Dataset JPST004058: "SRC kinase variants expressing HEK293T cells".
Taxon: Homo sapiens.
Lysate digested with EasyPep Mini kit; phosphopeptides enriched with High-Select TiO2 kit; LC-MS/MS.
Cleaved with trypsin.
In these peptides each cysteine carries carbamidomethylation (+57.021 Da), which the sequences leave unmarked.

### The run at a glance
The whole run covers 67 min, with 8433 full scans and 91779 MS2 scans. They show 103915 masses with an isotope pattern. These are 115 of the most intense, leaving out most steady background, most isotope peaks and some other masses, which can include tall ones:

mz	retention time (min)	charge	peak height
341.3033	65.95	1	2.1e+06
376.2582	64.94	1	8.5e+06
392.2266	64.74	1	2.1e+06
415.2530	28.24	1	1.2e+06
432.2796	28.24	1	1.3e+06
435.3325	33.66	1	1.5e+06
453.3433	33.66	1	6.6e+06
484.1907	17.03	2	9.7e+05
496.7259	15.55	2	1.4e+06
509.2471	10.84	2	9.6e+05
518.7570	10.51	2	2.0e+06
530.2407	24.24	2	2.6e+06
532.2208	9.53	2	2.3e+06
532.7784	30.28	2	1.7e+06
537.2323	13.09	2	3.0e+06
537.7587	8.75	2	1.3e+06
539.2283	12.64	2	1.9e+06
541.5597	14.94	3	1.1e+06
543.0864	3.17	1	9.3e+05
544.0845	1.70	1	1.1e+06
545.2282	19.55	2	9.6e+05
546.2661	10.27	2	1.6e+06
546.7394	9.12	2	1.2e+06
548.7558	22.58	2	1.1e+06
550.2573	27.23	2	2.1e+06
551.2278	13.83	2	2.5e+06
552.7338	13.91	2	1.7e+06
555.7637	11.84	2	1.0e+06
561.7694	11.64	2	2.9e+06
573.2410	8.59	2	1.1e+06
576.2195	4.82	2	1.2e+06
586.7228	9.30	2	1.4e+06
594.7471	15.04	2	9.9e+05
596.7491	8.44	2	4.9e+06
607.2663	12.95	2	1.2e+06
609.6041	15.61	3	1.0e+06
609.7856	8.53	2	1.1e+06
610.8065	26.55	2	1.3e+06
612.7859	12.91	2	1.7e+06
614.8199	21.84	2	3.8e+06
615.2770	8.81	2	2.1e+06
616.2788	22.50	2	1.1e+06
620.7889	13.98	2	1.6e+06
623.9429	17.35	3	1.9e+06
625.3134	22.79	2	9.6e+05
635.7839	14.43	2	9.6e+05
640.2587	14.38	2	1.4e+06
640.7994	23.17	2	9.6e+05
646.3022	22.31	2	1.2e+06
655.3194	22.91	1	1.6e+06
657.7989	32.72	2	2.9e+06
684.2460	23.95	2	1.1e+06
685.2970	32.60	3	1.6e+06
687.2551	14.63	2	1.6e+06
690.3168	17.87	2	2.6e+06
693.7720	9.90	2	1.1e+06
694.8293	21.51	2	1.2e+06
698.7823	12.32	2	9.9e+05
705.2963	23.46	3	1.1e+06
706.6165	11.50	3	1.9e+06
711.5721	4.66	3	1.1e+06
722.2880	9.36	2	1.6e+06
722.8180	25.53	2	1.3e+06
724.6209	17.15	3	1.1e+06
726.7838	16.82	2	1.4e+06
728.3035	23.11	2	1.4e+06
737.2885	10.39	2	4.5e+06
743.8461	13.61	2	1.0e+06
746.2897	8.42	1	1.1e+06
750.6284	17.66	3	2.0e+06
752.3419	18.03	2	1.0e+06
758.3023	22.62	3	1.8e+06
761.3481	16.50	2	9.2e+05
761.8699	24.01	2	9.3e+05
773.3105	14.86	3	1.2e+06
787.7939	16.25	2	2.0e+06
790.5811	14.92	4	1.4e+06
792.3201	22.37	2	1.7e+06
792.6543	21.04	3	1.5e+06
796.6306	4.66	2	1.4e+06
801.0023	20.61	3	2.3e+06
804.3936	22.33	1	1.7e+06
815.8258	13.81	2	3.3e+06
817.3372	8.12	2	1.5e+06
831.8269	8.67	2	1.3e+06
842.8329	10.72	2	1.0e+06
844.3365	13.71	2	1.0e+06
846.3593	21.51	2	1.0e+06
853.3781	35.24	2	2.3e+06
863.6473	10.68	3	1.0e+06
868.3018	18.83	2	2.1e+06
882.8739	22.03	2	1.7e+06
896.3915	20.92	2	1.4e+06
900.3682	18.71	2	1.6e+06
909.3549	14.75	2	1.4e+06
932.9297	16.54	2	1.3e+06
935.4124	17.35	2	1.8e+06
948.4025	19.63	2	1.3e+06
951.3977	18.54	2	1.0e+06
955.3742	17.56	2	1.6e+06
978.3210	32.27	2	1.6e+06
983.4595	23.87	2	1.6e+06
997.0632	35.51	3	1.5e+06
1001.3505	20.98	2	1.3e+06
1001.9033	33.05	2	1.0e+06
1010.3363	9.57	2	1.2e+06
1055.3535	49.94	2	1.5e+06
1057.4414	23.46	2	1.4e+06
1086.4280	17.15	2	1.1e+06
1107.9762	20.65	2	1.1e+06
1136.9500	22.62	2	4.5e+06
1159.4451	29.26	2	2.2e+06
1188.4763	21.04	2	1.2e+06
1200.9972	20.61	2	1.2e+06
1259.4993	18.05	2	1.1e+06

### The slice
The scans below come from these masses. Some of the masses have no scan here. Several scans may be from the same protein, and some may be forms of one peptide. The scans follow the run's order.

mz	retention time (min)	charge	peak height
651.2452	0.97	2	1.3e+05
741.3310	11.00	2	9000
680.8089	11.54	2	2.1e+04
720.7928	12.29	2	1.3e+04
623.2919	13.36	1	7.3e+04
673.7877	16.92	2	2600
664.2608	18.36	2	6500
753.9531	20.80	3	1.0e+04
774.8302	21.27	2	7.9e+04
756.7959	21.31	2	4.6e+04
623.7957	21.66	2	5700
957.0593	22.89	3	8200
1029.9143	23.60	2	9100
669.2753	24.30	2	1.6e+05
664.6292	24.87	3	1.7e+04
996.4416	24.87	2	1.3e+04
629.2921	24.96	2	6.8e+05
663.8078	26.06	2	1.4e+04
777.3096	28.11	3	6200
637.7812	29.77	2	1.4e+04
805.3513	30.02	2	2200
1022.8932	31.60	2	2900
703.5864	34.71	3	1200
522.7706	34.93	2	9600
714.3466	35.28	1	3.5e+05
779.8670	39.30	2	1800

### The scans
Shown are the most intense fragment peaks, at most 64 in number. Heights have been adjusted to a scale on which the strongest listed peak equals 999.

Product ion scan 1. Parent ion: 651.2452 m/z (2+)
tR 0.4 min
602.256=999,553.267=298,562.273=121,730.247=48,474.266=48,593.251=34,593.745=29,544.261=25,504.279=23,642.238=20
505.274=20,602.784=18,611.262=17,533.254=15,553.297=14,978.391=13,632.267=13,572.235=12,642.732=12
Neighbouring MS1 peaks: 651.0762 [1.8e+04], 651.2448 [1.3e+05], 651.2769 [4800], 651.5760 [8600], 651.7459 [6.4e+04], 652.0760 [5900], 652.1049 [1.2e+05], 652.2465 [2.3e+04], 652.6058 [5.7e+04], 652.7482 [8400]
Labelled peaks: 474.27 = y4; 602.26 = p-H3PO4++; 642.24 = p-H2O++; 642.73 = p-NH3++; 730.25 = b5-H3PO4; 978.39 = y7
Candidates, best first: {"S[Phospho]RS[Phospho]RT[Phospho]PTTR": "low"}
From: Serine/arginine repetitive matrix protein 2 (SRRM2, Q9UQ35), if the peptide is right

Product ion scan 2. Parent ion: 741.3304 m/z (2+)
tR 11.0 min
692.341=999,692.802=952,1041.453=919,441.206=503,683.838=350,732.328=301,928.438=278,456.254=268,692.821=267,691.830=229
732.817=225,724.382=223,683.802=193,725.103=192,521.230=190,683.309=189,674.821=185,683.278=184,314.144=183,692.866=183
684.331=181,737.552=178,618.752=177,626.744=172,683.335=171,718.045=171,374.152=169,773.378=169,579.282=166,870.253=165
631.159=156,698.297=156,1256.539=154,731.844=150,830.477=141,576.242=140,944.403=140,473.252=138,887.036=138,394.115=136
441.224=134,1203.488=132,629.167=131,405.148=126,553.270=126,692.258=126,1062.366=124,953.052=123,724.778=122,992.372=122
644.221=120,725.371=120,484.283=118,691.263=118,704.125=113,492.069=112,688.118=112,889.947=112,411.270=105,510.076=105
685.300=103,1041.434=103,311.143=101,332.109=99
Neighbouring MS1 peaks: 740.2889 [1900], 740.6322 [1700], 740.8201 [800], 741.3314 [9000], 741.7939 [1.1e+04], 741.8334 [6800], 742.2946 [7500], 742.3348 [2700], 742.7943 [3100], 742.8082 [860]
Labelled peaks: 441.21 = b4; 456.25 = y4; 521.23 = y9++; 683.80 = y12-H2O++; 692.34 = p-H3PO4++; 692.80 = y12++; 732.33 = p-H2O++; 732.82 = p-NH3++; 928.44 = b9-H3PO4; 944.40 = y8; 1041.45 = y9; 1256.54 = y11
Candidates, best first: {"PQSQPPHSS[Phospho]PSPR": "very low", "PQSQPPHS[Phospho]SPSPR": "very low"}
From: CREB-binding protein (CREBBP, Q92793) (or a close relative), if the peptide is right

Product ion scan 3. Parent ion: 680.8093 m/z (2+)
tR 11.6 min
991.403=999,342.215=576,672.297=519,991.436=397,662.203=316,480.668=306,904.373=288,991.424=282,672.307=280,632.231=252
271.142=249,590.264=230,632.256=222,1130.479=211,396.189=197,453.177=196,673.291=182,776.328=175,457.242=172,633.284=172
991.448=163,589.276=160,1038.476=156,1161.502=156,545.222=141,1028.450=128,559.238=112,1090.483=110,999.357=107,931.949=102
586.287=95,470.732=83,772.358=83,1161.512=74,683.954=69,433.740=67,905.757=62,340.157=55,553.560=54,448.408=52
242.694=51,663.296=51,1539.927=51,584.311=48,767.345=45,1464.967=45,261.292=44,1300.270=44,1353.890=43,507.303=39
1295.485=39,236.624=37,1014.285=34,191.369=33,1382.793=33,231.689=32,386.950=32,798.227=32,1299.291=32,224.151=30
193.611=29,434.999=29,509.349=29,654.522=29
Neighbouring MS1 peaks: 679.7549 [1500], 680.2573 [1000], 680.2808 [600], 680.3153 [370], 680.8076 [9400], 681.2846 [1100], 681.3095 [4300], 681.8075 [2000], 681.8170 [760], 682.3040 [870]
Labelled peaks: 271.14 = b3; 457.24 = b5; 586.29 = b6; 589.28 = y6; 672.30 = p-NH3++; 772.36 = b8; 904.37 = y9; 991.40 = y10; 1090.48 = y11; 1161.51 = y12
Candidates, best first: {"AQAVSEDAGGNEGR": "fairly high"}
From: Eukaryotic translation initiation factor 3 subunit B (EIF3B, P55884)

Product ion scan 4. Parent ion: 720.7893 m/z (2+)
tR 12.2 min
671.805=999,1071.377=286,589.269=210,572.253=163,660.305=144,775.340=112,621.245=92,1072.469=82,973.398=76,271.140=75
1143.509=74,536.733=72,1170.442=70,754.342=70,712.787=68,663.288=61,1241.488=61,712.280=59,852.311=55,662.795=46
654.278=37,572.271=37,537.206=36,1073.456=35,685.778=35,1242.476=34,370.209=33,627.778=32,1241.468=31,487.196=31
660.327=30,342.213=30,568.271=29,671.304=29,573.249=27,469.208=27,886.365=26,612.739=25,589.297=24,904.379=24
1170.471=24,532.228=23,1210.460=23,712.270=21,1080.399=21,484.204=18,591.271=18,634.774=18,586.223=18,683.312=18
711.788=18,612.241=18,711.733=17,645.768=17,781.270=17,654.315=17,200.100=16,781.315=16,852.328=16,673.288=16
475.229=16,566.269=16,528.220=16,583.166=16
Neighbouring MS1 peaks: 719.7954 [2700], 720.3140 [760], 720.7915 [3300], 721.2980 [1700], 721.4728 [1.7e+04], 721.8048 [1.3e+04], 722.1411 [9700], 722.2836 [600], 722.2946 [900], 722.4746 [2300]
Against scan 3, the neutral mass is about 79.96 Da heavier. The peaks in common include scan 3's b3, y6 and y9. Shifted by that mass: scan 3's b5 to 537.21, b8 to 852.31, y10 to 1071.38, y11 to 1170.44, y12 to 1241.49.
Labelled peaks: 200.10 = b2; 271.14 = b3; 342.21 = a4; 370.21 = b4; 475.23 = y4; 487.20 = y10-H3PO4++; 536.73 = y11-H3PO4++; 537.21 = b5; 568.27 = b6-H3PO4; 589.27 = y6; 612.24 = y12-H2O++; 612.74 = y12-NH3++; 621.25 = y12++; 660.31 = y7; 671.81 = p-H3PO4++; 711.79 = p-H2O++; 712.28 = p-NH3++; 712.79 = p-NH3++ isotope; 754.34 = b8-H3PO4; 775.34 = y8; 781.27 = b7; 852.31 = b8; 886.37 = y9-H2O; 904.38 = y9; 973.40 = y10-H3PO4; 1071.38 = y10; 1072.47 = y11-H3PO4; 1080.40 = b11; 1143.51 = y12-H3PO4; 1170.44 = y11; 1241.49 = y12
Candidates, best first: {"AQAVS[Phospho]EDAGGNEGR": "high"}
From: Eukaryotic translation initiation factor 3 subunit B (EIF3B, P55884)

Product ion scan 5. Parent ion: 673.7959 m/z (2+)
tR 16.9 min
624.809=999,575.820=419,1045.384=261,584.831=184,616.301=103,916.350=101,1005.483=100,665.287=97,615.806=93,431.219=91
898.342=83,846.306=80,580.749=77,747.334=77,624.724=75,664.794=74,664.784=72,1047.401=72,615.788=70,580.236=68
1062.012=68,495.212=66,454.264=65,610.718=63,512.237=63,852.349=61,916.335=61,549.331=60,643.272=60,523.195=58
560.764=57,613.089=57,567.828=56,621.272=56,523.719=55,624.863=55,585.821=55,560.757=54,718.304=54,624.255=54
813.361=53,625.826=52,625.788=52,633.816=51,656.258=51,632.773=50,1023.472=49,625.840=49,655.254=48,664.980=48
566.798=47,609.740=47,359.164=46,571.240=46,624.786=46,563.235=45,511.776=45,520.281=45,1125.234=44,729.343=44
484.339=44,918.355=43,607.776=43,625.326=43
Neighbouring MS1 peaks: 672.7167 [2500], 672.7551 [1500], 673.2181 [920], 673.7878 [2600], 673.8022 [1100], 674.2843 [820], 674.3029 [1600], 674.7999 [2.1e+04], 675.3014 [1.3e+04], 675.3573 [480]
Labelled peaks: 359.16 = y3-H3PO4; 454.26 = b4; 512.24 = y8-H3PO4++; 560.76 = y9-H3PO4++; 609.74 = y9++; 621.27 = b5; 624.81 = p-H3PO4++; 664.79 = p-H2O++; 665.29 = p-NH3++; 1005.48 = b8; 1023.47 = y8-H3PO4
Candidates, best first: {"KPIDS[Phospho]LRDS[Phospho]R": "high"}
From: Serine/arginine repetitive matrix protein 2 (SRRM2, Q9UQ35)

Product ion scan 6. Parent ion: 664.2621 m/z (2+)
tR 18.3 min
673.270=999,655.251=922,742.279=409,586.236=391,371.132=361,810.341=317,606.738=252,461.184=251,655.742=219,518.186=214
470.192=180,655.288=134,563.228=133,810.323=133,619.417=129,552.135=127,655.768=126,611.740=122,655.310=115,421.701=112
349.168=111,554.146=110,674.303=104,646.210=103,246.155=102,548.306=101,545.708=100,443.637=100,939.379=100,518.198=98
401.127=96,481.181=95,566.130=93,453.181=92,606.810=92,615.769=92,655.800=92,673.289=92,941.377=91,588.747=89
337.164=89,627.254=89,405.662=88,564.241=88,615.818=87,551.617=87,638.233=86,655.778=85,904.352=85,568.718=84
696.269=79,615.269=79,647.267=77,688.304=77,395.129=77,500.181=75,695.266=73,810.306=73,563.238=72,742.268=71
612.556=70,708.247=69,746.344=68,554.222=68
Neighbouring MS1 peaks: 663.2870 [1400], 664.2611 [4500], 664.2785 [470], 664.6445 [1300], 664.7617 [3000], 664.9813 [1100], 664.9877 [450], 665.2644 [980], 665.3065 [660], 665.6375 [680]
Labelled peaks: 246.16 = y2; 371.13 = b3-H2O; 405.66 = y6++; 461.18 = y7-H2O++; 470.19 = y7++; 500.18 = b4-H2O; 518.19 = b4; 554.22 = y8-H2O++; 563.23 = y8++; 586.24 = y4; 606.74 = y9++; 615.27 = p-H3PO4++; 615.77 = p-H3PO4++ isotope; 627.25 = a5; 655.25 = b5; 655.74 = p-NH3++; 673.27 = y5; 742.28 = b6; 810.32 = y6; 939.38 = y7
Candidates, best first: {"DSWEHSPY[Phospho]AR": "high"}
From: RNA-binding protein 20 (RBM20, Q5T481)

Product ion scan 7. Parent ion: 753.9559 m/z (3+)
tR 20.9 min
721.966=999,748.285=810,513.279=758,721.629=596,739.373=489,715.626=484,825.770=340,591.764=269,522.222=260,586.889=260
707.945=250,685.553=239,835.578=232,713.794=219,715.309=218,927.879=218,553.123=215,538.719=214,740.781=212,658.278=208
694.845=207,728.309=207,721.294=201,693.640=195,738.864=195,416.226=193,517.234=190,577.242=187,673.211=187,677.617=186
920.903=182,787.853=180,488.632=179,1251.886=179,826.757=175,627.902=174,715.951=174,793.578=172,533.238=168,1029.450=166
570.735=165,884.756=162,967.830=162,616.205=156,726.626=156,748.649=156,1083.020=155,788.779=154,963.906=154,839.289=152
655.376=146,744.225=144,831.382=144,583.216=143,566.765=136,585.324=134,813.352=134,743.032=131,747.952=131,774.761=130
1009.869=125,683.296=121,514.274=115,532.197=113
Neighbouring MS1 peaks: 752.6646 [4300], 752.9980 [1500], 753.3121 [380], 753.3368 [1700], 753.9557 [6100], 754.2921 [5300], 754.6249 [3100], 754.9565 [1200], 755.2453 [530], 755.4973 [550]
Labelled peaks: 416.23 = y4; 513.28 = y5; 721.29 = p-H3PO4+++; 747.95 = p-H2O+++; 748.29 = p-NH3+++; 825.77 = b14++; 927.88 = y17++
Candidates, best first: {"S[Phospho]HTPSFTSCSSSHS[Phospho]PPGPSR": "very low", "S[Phospho]HTPSFTSCSSS[Phospho]HSPPGPSR": "very low", "SHT[Phospho]PSFTSCSSSHS[Phospho]PPGPSR": "very low", "S[Phospho]HTPSFTSCSS[Phospho]SHSPPGPSR": "very low"}
From: RNA-binding protein 20 (RBM20, Q5T481), if the peptide is right

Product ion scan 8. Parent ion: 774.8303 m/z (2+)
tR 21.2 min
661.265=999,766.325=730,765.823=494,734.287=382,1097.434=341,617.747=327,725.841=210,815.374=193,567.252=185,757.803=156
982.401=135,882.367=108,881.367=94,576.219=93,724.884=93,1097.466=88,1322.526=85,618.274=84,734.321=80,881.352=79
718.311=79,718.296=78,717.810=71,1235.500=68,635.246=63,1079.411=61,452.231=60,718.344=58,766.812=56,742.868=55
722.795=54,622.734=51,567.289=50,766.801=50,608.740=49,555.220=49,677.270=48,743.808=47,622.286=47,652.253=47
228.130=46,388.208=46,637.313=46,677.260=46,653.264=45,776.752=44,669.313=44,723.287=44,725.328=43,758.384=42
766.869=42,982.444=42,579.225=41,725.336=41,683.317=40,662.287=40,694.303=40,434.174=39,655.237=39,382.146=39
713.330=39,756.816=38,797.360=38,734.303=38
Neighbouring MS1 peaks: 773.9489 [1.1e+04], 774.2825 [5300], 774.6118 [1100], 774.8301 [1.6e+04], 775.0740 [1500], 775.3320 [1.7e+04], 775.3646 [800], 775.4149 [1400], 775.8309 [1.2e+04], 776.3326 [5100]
Labelled peaks: 228.13 = b2; 452.23 = b4; 567.25 = b5; 576.22 = y4; 608.74 = y10-H2O++; 617.75 = y10++; 652.25 = y11-H2O++; 661.27 = y11++; 677.27 = y5; 717.81 = y12++; 718.31 = y12++ isotope; 725.84 = p-H3PO4++; 734.29 = y6; 765.82 = p-H2O++; 766.33 = p-NH3++; 797.36 = b7-H2O; 815.37 = b7; 881.35 = y7; 982.40 = y8; 1079.41 = y9-H2O; 1097.43 = y9
Candidates, best first: {"NISHDTFGTTY[Phospho]GR": "high"}
From: Ribosome production factor 2 homolog (RPF2, Q9H7B2)

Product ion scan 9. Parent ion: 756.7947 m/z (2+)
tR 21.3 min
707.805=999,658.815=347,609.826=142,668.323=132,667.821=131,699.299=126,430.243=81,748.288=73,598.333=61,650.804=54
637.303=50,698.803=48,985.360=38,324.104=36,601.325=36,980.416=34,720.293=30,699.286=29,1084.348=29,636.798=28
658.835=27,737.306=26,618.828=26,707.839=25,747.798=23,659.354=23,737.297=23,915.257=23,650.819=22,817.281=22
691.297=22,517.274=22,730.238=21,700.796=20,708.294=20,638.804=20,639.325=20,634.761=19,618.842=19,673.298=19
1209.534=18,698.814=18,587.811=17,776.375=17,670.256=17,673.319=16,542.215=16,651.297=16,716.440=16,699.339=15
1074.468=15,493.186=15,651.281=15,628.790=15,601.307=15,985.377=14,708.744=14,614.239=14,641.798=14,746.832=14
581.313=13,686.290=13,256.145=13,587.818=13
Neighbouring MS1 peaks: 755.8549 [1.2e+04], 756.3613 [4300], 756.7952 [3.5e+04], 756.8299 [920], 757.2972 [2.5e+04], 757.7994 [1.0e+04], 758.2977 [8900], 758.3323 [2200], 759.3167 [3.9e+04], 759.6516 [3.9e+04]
Labelled peaks: 324.10 = b2; 430.24 = y3; 493.19 = b8-H3PO4++; 581.31 = y5-NH3; 598.33 = y5; 634.76 = b10-H3PO4++; 673.30 = y10++; 707.81 = p-H3PO4++; 730.24 = b5-H2O; 747.80 = p-H2O++; 748.29 = p-NH3++; 817.28 = b6-H3PO4; 915.26 = b6; 985.36 = b8-H3PO4
Candidates, best first: {"S[Phospho]RS[Phospho]RTS[Phospho]PAPWK": "low", "S[Phospho]RSRT[Phospho]S[Phospho]PAPWK": "very low", "S[Phospho]RS[Phospho]RT[Phospho]SPAPWK": "very low"}
From: Serine/arginine repetitive matrix protein 2 (SRRM2, Q9UQ35), if the peptide is right

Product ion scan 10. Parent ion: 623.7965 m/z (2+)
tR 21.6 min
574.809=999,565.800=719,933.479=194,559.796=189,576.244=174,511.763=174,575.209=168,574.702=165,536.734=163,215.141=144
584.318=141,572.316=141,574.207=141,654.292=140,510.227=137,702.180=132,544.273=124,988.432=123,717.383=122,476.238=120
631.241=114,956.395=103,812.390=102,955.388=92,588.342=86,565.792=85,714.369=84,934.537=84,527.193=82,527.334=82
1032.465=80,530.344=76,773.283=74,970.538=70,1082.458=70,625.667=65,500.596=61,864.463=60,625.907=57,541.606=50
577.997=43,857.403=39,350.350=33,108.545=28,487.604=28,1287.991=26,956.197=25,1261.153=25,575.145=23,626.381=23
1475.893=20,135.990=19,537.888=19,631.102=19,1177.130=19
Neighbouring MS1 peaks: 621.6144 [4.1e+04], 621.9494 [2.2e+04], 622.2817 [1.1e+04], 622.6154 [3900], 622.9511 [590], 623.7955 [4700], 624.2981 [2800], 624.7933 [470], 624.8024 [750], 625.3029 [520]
Labelled peaks: 536.73 = b9++; 588.34 = y5; 717.38 = y6; 773.28 = b6; 933.48 = y8-H3PO4; 955.39 = b8-H2O; 956.40 = b8-H2O isotope
Candidates, best first: {"KSS[Phospho]FENTVVR": "medium", "KS[Phospho]SFENTVVR": "very low"}
From: Zinc finger protein 391 (ZNF391, Q9UJN7)

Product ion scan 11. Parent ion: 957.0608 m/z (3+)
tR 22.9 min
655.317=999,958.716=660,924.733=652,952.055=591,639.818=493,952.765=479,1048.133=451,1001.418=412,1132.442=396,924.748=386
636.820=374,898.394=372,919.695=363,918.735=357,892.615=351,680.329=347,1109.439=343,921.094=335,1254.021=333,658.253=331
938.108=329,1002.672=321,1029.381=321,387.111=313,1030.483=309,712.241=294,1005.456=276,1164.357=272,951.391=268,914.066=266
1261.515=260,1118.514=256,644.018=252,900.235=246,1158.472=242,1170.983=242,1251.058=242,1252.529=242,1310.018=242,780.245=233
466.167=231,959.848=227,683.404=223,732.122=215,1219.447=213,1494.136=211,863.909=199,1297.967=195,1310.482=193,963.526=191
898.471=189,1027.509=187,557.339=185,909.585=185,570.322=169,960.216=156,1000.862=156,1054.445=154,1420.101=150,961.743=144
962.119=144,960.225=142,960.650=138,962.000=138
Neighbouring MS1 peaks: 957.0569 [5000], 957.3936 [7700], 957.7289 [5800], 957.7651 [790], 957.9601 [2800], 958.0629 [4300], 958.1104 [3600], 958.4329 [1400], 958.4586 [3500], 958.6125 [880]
Labelled peaks: 636.82 = y12++; 680.33 = y13++; 712.24 = b12++; 898.47 = y8; 951.39 = p-NH3+++; 1027.51 = y9; 1054.45 = b9; 1219.45 = b22++; 1310.02 = y24++
Candidates, best first: {"LHNENAEMDS[Phospho]DSSSSGTETDLHGSLR": "low", "LHNENAEMDSDS[Phospho]SSSGTETDLHGSLR": "very low", "LHNENAEMDSDSS[Phospho]SSGTETDLHGSLR": "very low"}
From: Ubiquitin-conjugating enzyme E2 Z (UBE2Z, Q9H832), if the peptide is right

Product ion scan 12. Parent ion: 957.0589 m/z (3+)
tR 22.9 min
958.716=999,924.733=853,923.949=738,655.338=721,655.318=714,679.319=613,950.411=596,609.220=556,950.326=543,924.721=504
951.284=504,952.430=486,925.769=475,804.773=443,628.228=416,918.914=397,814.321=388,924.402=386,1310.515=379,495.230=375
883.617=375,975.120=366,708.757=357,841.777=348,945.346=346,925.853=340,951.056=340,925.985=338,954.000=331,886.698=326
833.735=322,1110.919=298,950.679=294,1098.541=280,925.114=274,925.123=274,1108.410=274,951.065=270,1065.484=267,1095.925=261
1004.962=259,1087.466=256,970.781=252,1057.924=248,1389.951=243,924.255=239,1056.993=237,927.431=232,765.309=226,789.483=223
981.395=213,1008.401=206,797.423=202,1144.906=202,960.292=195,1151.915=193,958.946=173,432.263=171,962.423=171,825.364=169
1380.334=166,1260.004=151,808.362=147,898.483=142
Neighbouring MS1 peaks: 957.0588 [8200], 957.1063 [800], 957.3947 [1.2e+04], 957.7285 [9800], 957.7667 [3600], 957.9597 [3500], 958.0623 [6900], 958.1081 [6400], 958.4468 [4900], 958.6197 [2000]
Labelled peaks: 432.26 = y4; 679.32 = b6; 797.42 = y7; 808.36 = b7; 898.48 = y8; 924.40 = p-H3PO4+++; 924.73 = p-H3PO4+++ isotope; 951.06 = p-H2O+++; 1095.93 = y20++
Candidates, best first: {"LHNENAEMDS[Phospho]DSSSSGTETDLHGSLR": "very low", "LHNENAEMDSDSSSS[Phospho]GTETDLHGSLR": "very low", "LHNENAEMDSDSSS[Phospho]SGTETDLHGSLR": "very low", "LHNENAEMDSDS[Phospho]SSSGTETDLHGSLR": "very low"}
From: Ubiquitin-conjugating enzyme E2 Z (UBE2Z, Q9H832), if the peptide is right

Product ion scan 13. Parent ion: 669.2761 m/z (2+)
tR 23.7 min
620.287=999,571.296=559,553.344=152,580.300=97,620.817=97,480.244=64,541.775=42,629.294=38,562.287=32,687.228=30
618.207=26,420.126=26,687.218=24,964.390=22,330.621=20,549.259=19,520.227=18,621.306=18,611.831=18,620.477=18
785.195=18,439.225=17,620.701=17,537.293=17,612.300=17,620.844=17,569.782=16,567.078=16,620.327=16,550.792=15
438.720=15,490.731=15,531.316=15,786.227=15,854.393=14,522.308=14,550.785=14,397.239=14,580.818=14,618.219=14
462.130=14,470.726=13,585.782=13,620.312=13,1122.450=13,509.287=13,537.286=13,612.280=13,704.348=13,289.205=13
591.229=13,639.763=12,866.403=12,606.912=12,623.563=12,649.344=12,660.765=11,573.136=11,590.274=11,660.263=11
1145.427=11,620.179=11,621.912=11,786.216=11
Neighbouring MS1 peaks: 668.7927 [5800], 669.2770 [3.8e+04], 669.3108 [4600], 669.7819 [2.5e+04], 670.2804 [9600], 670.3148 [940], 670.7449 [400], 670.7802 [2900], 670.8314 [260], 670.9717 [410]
Labelled peaks: 438.72 = y7++; 480.24 = y8-H3PO4++; 520.23 = b4-H3PO4; 553.34 = y5; 585.78 = y9++; 618.21 = b4; 620.29 = p-H3PO4++; 660.26 = p-H2O++; 660.77 = p-NH3++; 687.23 = b5-H3PO4; 785.20 = b5; 1145.43 = b9-H2O
Candidates, best first: {"S[Phospho]LT[Phospho]RS[Phospho]PPAIR": "low"}
From: Serine/arginine repetitive matrix protein 2 (SRRM2, Q9UQ35), if the peptide is right

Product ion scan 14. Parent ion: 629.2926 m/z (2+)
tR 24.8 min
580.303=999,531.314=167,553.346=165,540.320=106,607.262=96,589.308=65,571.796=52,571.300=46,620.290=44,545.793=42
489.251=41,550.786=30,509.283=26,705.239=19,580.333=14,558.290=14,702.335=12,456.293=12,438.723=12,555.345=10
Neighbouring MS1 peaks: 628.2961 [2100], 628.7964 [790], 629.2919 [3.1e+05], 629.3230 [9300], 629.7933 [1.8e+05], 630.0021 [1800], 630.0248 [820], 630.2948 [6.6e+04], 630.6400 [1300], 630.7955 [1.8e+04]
Labelled peaks: 438.72 = y7++; 456.29 = y4; 489.25 = y8++; 545.79 = y9++; 553.35 = y5; 580.30 = p-H3PO4++; 607.26 = b5-H3PO4; 620.29 = p-H2O++; 702.34 = y6-H2O; 705.24 = b5
Candidates, best first: {"S[Phospho]LTRS[Phospho]PPAIR": "fairly high"}
From: Serine/arginine repetitive matrix protein 2 (SRRM2, Q9UQ35)

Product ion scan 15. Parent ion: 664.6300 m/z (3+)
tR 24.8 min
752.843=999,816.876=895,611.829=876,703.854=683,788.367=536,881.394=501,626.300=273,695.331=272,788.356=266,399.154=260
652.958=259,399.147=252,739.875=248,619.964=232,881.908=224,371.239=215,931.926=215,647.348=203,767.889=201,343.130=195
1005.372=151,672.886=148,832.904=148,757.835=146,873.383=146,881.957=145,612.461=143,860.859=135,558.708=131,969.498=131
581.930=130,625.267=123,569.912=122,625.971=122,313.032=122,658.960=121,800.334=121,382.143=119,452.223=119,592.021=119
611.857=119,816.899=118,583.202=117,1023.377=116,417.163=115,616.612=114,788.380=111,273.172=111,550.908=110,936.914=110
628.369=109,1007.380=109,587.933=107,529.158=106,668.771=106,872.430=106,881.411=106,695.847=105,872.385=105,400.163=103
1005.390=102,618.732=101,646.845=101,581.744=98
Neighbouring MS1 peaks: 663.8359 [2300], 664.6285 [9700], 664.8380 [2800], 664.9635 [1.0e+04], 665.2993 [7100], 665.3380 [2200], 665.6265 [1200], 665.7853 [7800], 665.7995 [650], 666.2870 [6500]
Labelled peaks: 371.24 = y3; 399.15 = b4-H2O; 417.16 = b4; 587.93 = y16+++; 611.83 = y11++; 628.37 = y6; 658.96 = p-NH3+++; 695.33 = y12++; 703.85 = y13-H3PO4++; 752.84 = y13++; 767.89 = y15-H3PO4++; 788.37 = y14++; 816.88 = y15++; 860.86 = b16++; 872.39 = y16-H2O++; 881.39 = y16++; 931.93 = y17++; 969.50 = y9; 1005.37 = b9-H2O; 1023.38 = b9
Candidates, best first: {"ETEGADS[Phospho]PRPEDSGIVPR": "high"}
From: RNA-binding protein 20 (RBM20, Q5T481)

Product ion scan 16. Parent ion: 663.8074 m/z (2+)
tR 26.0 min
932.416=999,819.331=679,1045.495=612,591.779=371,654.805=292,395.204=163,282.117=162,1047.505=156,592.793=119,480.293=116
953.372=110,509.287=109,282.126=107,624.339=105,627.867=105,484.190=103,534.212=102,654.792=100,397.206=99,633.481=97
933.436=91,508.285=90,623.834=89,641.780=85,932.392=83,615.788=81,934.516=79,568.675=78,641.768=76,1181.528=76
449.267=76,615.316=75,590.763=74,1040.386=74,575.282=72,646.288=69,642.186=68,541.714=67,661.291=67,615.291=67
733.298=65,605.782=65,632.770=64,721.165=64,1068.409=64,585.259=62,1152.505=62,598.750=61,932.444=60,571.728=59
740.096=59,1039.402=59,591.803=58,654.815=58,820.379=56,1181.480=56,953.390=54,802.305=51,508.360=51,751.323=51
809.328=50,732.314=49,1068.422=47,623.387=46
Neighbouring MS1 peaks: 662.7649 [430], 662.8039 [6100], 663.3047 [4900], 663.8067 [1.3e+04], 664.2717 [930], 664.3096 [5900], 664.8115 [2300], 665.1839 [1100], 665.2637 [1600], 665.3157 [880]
Labelled peaks: 282.12 = b3; 395.20 = b4; 480.29 = a5; 508.29 = b5; 534.21 = b9++; 590.76 = b10++; 591.78 = y9++; 654.81 = p-H2O++; 802.31 = y6-NH3; 819.33 = y6; 932.42 = y7; 953.37 = b8; 1045.50 = y8
Candidates, best first: {"SGHILSY[Phospho]DNIK": "high"}
From: Nuclear receptor corepressor 1 (NCOR1, O75376)

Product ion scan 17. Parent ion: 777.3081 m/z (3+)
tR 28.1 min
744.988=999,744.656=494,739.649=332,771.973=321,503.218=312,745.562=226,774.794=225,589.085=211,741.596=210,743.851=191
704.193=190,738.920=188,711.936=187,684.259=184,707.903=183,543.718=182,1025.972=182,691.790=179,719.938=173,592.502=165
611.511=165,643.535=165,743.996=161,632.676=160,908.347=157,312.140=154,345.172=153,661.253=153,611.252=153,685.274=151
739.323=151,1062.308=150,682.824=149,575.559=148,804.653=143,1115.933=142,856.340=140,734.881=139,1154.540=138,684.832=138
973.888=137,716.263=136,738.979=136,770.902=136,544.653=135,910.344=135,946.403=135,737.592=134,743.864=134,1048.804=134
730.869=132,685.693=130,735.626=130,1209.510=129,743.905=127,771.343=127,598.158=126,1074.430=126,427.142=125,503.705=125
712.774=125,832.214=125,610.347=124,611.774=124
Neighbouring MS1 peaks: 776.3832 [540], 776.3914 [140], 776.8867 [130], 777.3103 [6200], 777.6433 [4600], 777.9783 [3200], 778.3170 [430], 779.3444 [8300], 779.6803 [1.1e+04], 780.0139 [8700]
Labelled peaks: 503.22 = y9++; 611.25 = y11-H3PO4++; 744.66 = p-H3PO4+++; 744.99 = p-H3PO4+++ isotope; 774.79 = y13++; 856.34 = y14++; 908.35 = y8; 1074.43 = y10-H3PO4
Candidates, best first: {"TPEQYYQTFS[Phospho]PSSSHS[Phospho]PAR": "low", "TPEQYYQTFS[Phospho]PSSS[Phospho]HSPAR": "very low", "TPEQYYQTFS[Phospho]PSS[Phospho]SHSPAR": "very low", "TPEQYYQTFSPSSS[Phospho]HS[Phospho]PAR": "very low"}
From: Retinoic acid-induced protein 1 (RAI1, Q7Z5J4), if the peptide is right

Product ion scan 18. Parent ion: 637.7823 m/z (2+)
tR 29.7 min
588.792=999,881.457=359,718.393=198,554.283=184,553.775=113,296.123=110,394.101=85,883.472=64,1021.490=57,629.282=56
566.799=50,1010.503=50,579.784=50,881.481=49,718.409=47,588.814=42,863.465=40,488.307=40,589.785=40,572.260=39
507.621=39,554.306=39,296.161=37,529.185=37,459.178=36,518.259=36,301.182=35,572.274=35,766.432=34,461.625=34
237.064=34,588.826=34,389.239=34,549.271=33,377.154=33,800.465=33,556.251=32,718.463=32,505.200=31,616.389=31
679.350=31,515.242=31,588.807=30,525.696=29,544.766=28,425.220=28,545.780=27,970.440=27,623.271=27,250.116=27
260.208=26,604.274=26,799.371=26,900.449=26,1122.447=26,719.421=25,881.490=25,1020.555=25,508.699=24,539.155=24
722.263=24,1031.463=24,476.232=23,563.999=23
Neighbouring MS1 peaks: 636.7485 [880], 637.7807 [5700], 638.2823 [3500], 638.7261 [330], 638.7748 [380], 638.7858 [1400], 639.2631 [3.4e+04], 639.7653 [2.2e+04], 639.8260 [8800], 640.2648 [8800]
Labelled peaks: 237.06 = a2; 296.12 = b3-H3PO4; 389.24 = y3; 394.10 = b3; 488.31 = y4; 539.16 = b4-H2O; 554.28 = y9++; 588.79 = p-H3PO4++; 718.39 = y6; 881.46 = y7; 1010.50 = y8
Candidates, best first: {"S[Phospho]PEYTEVELK": "high"}
From: RNA-binding protein 20 (RBM20, Q5T481)

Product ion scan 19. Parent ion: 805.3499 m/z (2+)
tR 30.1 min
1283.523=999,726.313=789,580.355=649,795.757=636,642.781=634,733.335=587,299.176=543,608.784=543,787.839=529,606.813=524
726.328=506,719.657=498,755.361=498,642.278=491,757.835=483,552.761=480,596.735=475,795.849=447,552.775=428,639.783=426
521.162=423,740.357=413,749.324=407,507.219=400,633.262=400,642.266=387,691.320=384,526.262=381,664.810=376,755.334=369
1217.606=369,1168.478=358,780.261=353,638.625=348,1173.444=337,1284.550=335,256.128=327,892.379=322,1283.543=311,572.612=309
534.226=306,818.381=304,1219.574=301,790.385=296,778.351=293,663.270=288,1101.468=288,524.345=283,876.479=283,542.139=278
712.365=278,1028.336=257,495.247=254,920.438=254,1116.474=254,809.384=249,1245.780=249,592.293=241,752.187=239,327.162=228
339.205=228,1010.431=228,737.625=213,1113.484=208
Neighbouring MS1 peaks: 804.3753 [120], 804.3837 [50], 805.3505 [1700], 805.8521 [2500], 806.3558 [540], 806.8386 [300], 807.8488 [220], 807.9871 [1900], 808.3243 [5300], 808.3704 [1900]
Labelled peaks: 256.13 = b3; 327.16 = b4; 495.25 = b6; 633.26 = y11-H2O++; 642.27 = y11++; 726.31 = y13++; 1168.48 = y10-H2O; 1283.54 = y11; 1284.55 = y11 isotope
Candidates, best first: {"TGPAPATAGFY[Phospho]EYGK": "low", "TGPAPATAGFYEY[Phospho]GK": "low", "TGPAPAT[Phospho]AGFYEYGK": "very low"}
From: RNA-binding protein 20 (RBM20, Q5T481)

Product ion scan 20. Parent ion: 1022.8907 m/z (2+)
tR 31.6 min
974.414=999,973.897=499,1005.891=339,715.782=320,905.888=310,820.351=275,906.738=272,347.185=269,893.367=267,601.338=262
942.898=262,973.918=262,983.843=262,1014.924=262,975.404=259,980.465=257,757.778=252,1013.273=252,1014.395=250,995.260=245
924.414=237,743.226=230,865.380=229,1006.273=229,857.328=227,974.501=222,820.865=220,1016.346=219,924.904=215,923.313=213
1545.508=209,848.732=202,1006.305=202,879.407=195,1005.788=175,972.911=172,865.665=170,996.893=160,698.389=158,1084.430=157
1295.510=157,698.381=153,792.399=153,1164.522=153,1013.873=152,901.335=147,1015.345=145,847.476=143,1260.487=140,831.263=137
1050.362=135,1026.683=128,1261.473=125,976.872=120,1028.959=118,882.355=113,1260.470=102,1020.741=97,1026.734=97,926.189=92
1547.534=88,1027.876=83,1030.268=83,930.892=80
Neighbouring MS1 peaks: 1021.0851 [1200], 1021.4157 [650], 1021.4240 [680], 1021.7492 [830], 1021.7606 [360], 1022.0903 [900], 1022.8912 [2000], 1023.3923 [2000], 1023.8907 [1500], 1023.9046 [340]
Labelled peaks: 601.34 = y5; 698.38 = y6; 865.38 = y7; 882.36 = b7; 973.90 = p-H3PO4++; 1013.87 = p-H2O++; 1260.47 = y10; 1261.47 = y10 isotope; 1545.51 = b12
Candidates, best first: {"M[Oxidation]SCFSRPS[Phospho]MS[Phospho]PTPLDR": "medium"}
From: Serine/arginine repetitive matrix protein 2 (SRRM2, Q9UQ35), if the peptide is right

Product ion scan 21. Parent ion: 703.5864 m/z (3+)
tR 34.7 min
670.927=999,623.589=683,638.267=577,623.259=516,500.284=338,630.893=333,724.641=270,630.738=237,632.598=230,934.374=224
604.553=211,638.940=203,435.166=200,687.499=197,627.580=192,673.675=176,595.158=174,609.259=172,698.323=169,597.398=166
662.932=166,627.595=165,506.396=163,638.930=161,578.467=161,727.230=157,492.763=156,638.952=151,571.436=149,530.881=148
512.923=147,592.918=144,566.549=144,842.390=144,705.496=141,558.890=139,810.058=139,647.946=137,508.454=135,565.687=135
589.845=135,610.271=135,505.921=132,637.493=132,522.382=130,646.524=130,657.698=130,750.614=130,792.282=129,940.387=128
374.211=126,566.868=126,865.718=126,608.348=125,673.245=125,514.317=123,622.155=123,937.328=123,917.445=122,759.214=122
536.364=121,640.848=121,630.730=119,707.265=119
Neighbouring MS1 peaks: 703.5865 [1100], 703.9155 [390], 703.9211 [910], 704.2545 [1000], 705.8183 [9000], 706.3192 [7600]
Labelled peaks: no assignments
Candidates, best first: none found

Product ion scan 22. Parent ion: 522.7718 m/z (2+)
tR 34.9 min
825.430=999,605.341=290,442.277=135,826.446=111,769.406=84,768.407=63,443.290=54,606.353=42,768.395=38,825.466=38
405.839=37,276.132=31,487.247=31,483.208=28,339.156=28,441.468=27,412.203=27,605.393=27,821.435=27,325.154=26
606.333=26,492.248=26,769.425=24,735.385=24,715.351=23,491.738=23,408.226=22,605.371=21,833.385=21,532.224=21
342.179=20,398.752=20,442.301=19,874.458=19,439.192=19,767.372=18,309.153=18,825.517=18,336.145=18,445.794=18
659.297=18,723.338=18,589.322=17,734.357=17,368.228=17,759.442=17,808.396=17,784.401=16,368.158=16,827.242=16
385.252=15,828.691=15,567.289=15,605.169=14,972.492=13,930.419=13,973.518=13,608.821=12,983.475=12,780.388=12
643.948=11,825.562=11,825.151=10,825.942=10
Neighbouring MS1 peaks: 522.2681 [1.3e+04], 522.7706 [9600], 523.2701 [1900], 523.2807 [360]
Labelled peaks: 276.13 = b3; 368.16 = internal FGY; 368.23 = y3-NH3; 385.25 = y3; 439.19 = b4; 442.28 = y4; 605.34 = y5; 768.41 = y6; 769.41 = y6 isotope; 808.40 = y7-NH3; 825.43 = y7; 972.49 = y8
Candidates, best first: {"AFGYYGPLR selected as M+1": "fairly high"}
From: Serine/arginine-rich splicing factor 3 (SRSF3, P84103)

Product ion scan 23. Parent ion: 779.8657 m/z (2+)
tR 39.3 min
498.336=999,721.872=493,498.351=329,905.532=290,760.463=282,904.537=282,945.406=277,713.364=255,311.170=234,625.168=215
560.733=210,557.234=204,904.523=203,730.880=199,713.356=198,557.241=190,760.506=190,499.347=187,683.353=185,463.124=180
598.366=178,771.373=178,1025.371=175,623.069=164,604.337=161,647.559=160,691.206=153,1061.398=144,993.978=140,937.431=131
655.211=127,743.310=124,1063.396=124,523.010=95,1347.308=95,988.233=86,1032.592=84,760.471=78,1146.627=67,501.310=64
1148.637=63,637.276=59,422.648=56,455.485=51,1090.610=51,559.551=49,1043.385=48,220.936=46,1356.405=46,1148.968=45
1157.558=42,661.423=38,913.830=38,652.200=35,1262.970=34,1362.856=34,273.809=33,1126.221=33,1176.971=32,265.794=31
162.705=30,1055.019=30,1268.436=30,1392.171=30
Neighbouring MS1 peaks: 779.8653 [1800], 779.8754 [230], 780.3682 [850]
Labelled peaks: 498.34 = y4; 557.23 = b7-H3PO4; 655.21 = b7; 730.88 = p-H3PO4++; 760.47 = y6; 904.52 = y8; 1032.59 = y9; 1043.39 = b11-H2O; 1061.40 = b11; 1146.63 = y11
Candidates, best first: {"S[Phospho]SSAGGQGSYVPLLR": "low", "SSS[Phospho]AGGQGSYVPLLR": "very low", "SS[Phospho]SAGGQGSYVPLLR": "very low"}
From: Lipolysis-stimulated lipoprotein receptor (LSR, Q86X29)

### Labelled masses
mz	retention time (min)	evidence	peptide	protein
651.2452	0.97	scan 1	S[Phospho]RS[Phospho]RT[Phospho]PTTR (uncertain)	SRRM2, if the peptide is right
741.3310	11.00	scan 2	PQSQPPHSS[Phospho]PSPR (only a guess)	CREBBP (or a close relative), if the peptide is right
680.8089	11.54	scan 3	AQAVSEDAGGNEGR	EIF3B
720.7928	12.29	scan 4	AQAVS[Phospho]EDAGGNEGR	EIF3B
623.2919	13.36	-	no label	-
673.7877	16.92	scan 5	KPIDS[Phospho]LRDS[Phospho]R	SRRM2
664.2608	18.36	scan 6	DSWEHSPY[Phospho]AR	RBM20
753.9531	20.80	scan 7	S[Phospho]HTPSFTSCSSSHS[Phospho]PPGPSR (only a guess)	RBM20, if the peptide is right
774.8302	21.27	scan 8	NISHDTFGTTY[Phospho]GR	RPF2
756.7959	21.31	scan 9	S[Phospho]RS[Phospho]RTS[Phospho]PAPWK (only a guess)	SRRM2, if the peptide is right
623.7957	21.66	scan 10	KSS[Phospho]FENTVVR (site uncertain)	ZNF391
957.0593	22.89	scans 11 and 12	LHNENAEMDS[Phospho]DSSSSGTETDLHGSLR (only a guess)	UBE2Z, if the peptide is right
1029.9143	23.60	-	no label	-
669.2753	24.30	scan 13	S[Phospho]LT[Phospho]RS[Phospho]PPAIR (uncertain)	SRRM2, if the peptide is right
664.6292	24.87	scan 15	ETEGADS[Phospho]PRPEDSGIVPR	RBM20
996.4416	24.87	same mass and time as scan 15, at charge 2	ETEGADS[Phospho]PRPEDSGIVPR	RBM20
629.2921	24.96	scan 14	S[Phospho]LTRS[Phospho]PPAIR	SRRM2
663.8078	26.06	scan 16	SGHILSY[Phospho]DNIK	NCOR1
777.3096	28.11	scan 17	TPEQYYQTFS[Phospho]PSSSHS[Phospho]PAR (only a guess)	RAI1, if the peptide is right
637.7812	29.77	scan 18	S[Phospho]PEYTEVELK	RBM20
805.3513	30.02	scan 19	TGPAPATAGFY[Phospho]EYGK (site uncertain)	RBM20
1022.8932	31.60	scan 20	M[Oxidation]SCFSRPS[Phospho]MS[Phospho]PTPLDR (uncertain)	SRRM2, if the peptide is right
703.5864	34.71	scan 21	no label	-
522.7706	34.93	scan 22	AFGYYGPLR selected as M+1	SRSF3
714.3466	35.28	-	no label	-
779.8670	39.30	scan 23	S[Phospho]SSAGGQGSYVPLLR (site uncertain)	LSR

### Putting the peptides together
- Scans 5 and 14: 2 peptides of Serine/arginine repetitive matrix protein 2 (SRRM2, Q9UQ35). These scans cover residues 2067-2076 and 2680-2689 of its 2752 residues. Scans 1, 9, 13 and 20 may belong here too.
- Scans 6, 15, 18 and 19: 4 peptides of RNA-binding protein 20 (RBM20, Q5T481). These scans cover residues 219-233, 674-683, 1120-1129 and 1204-1221 of its 1227 residues. Scan 7 may belong here too.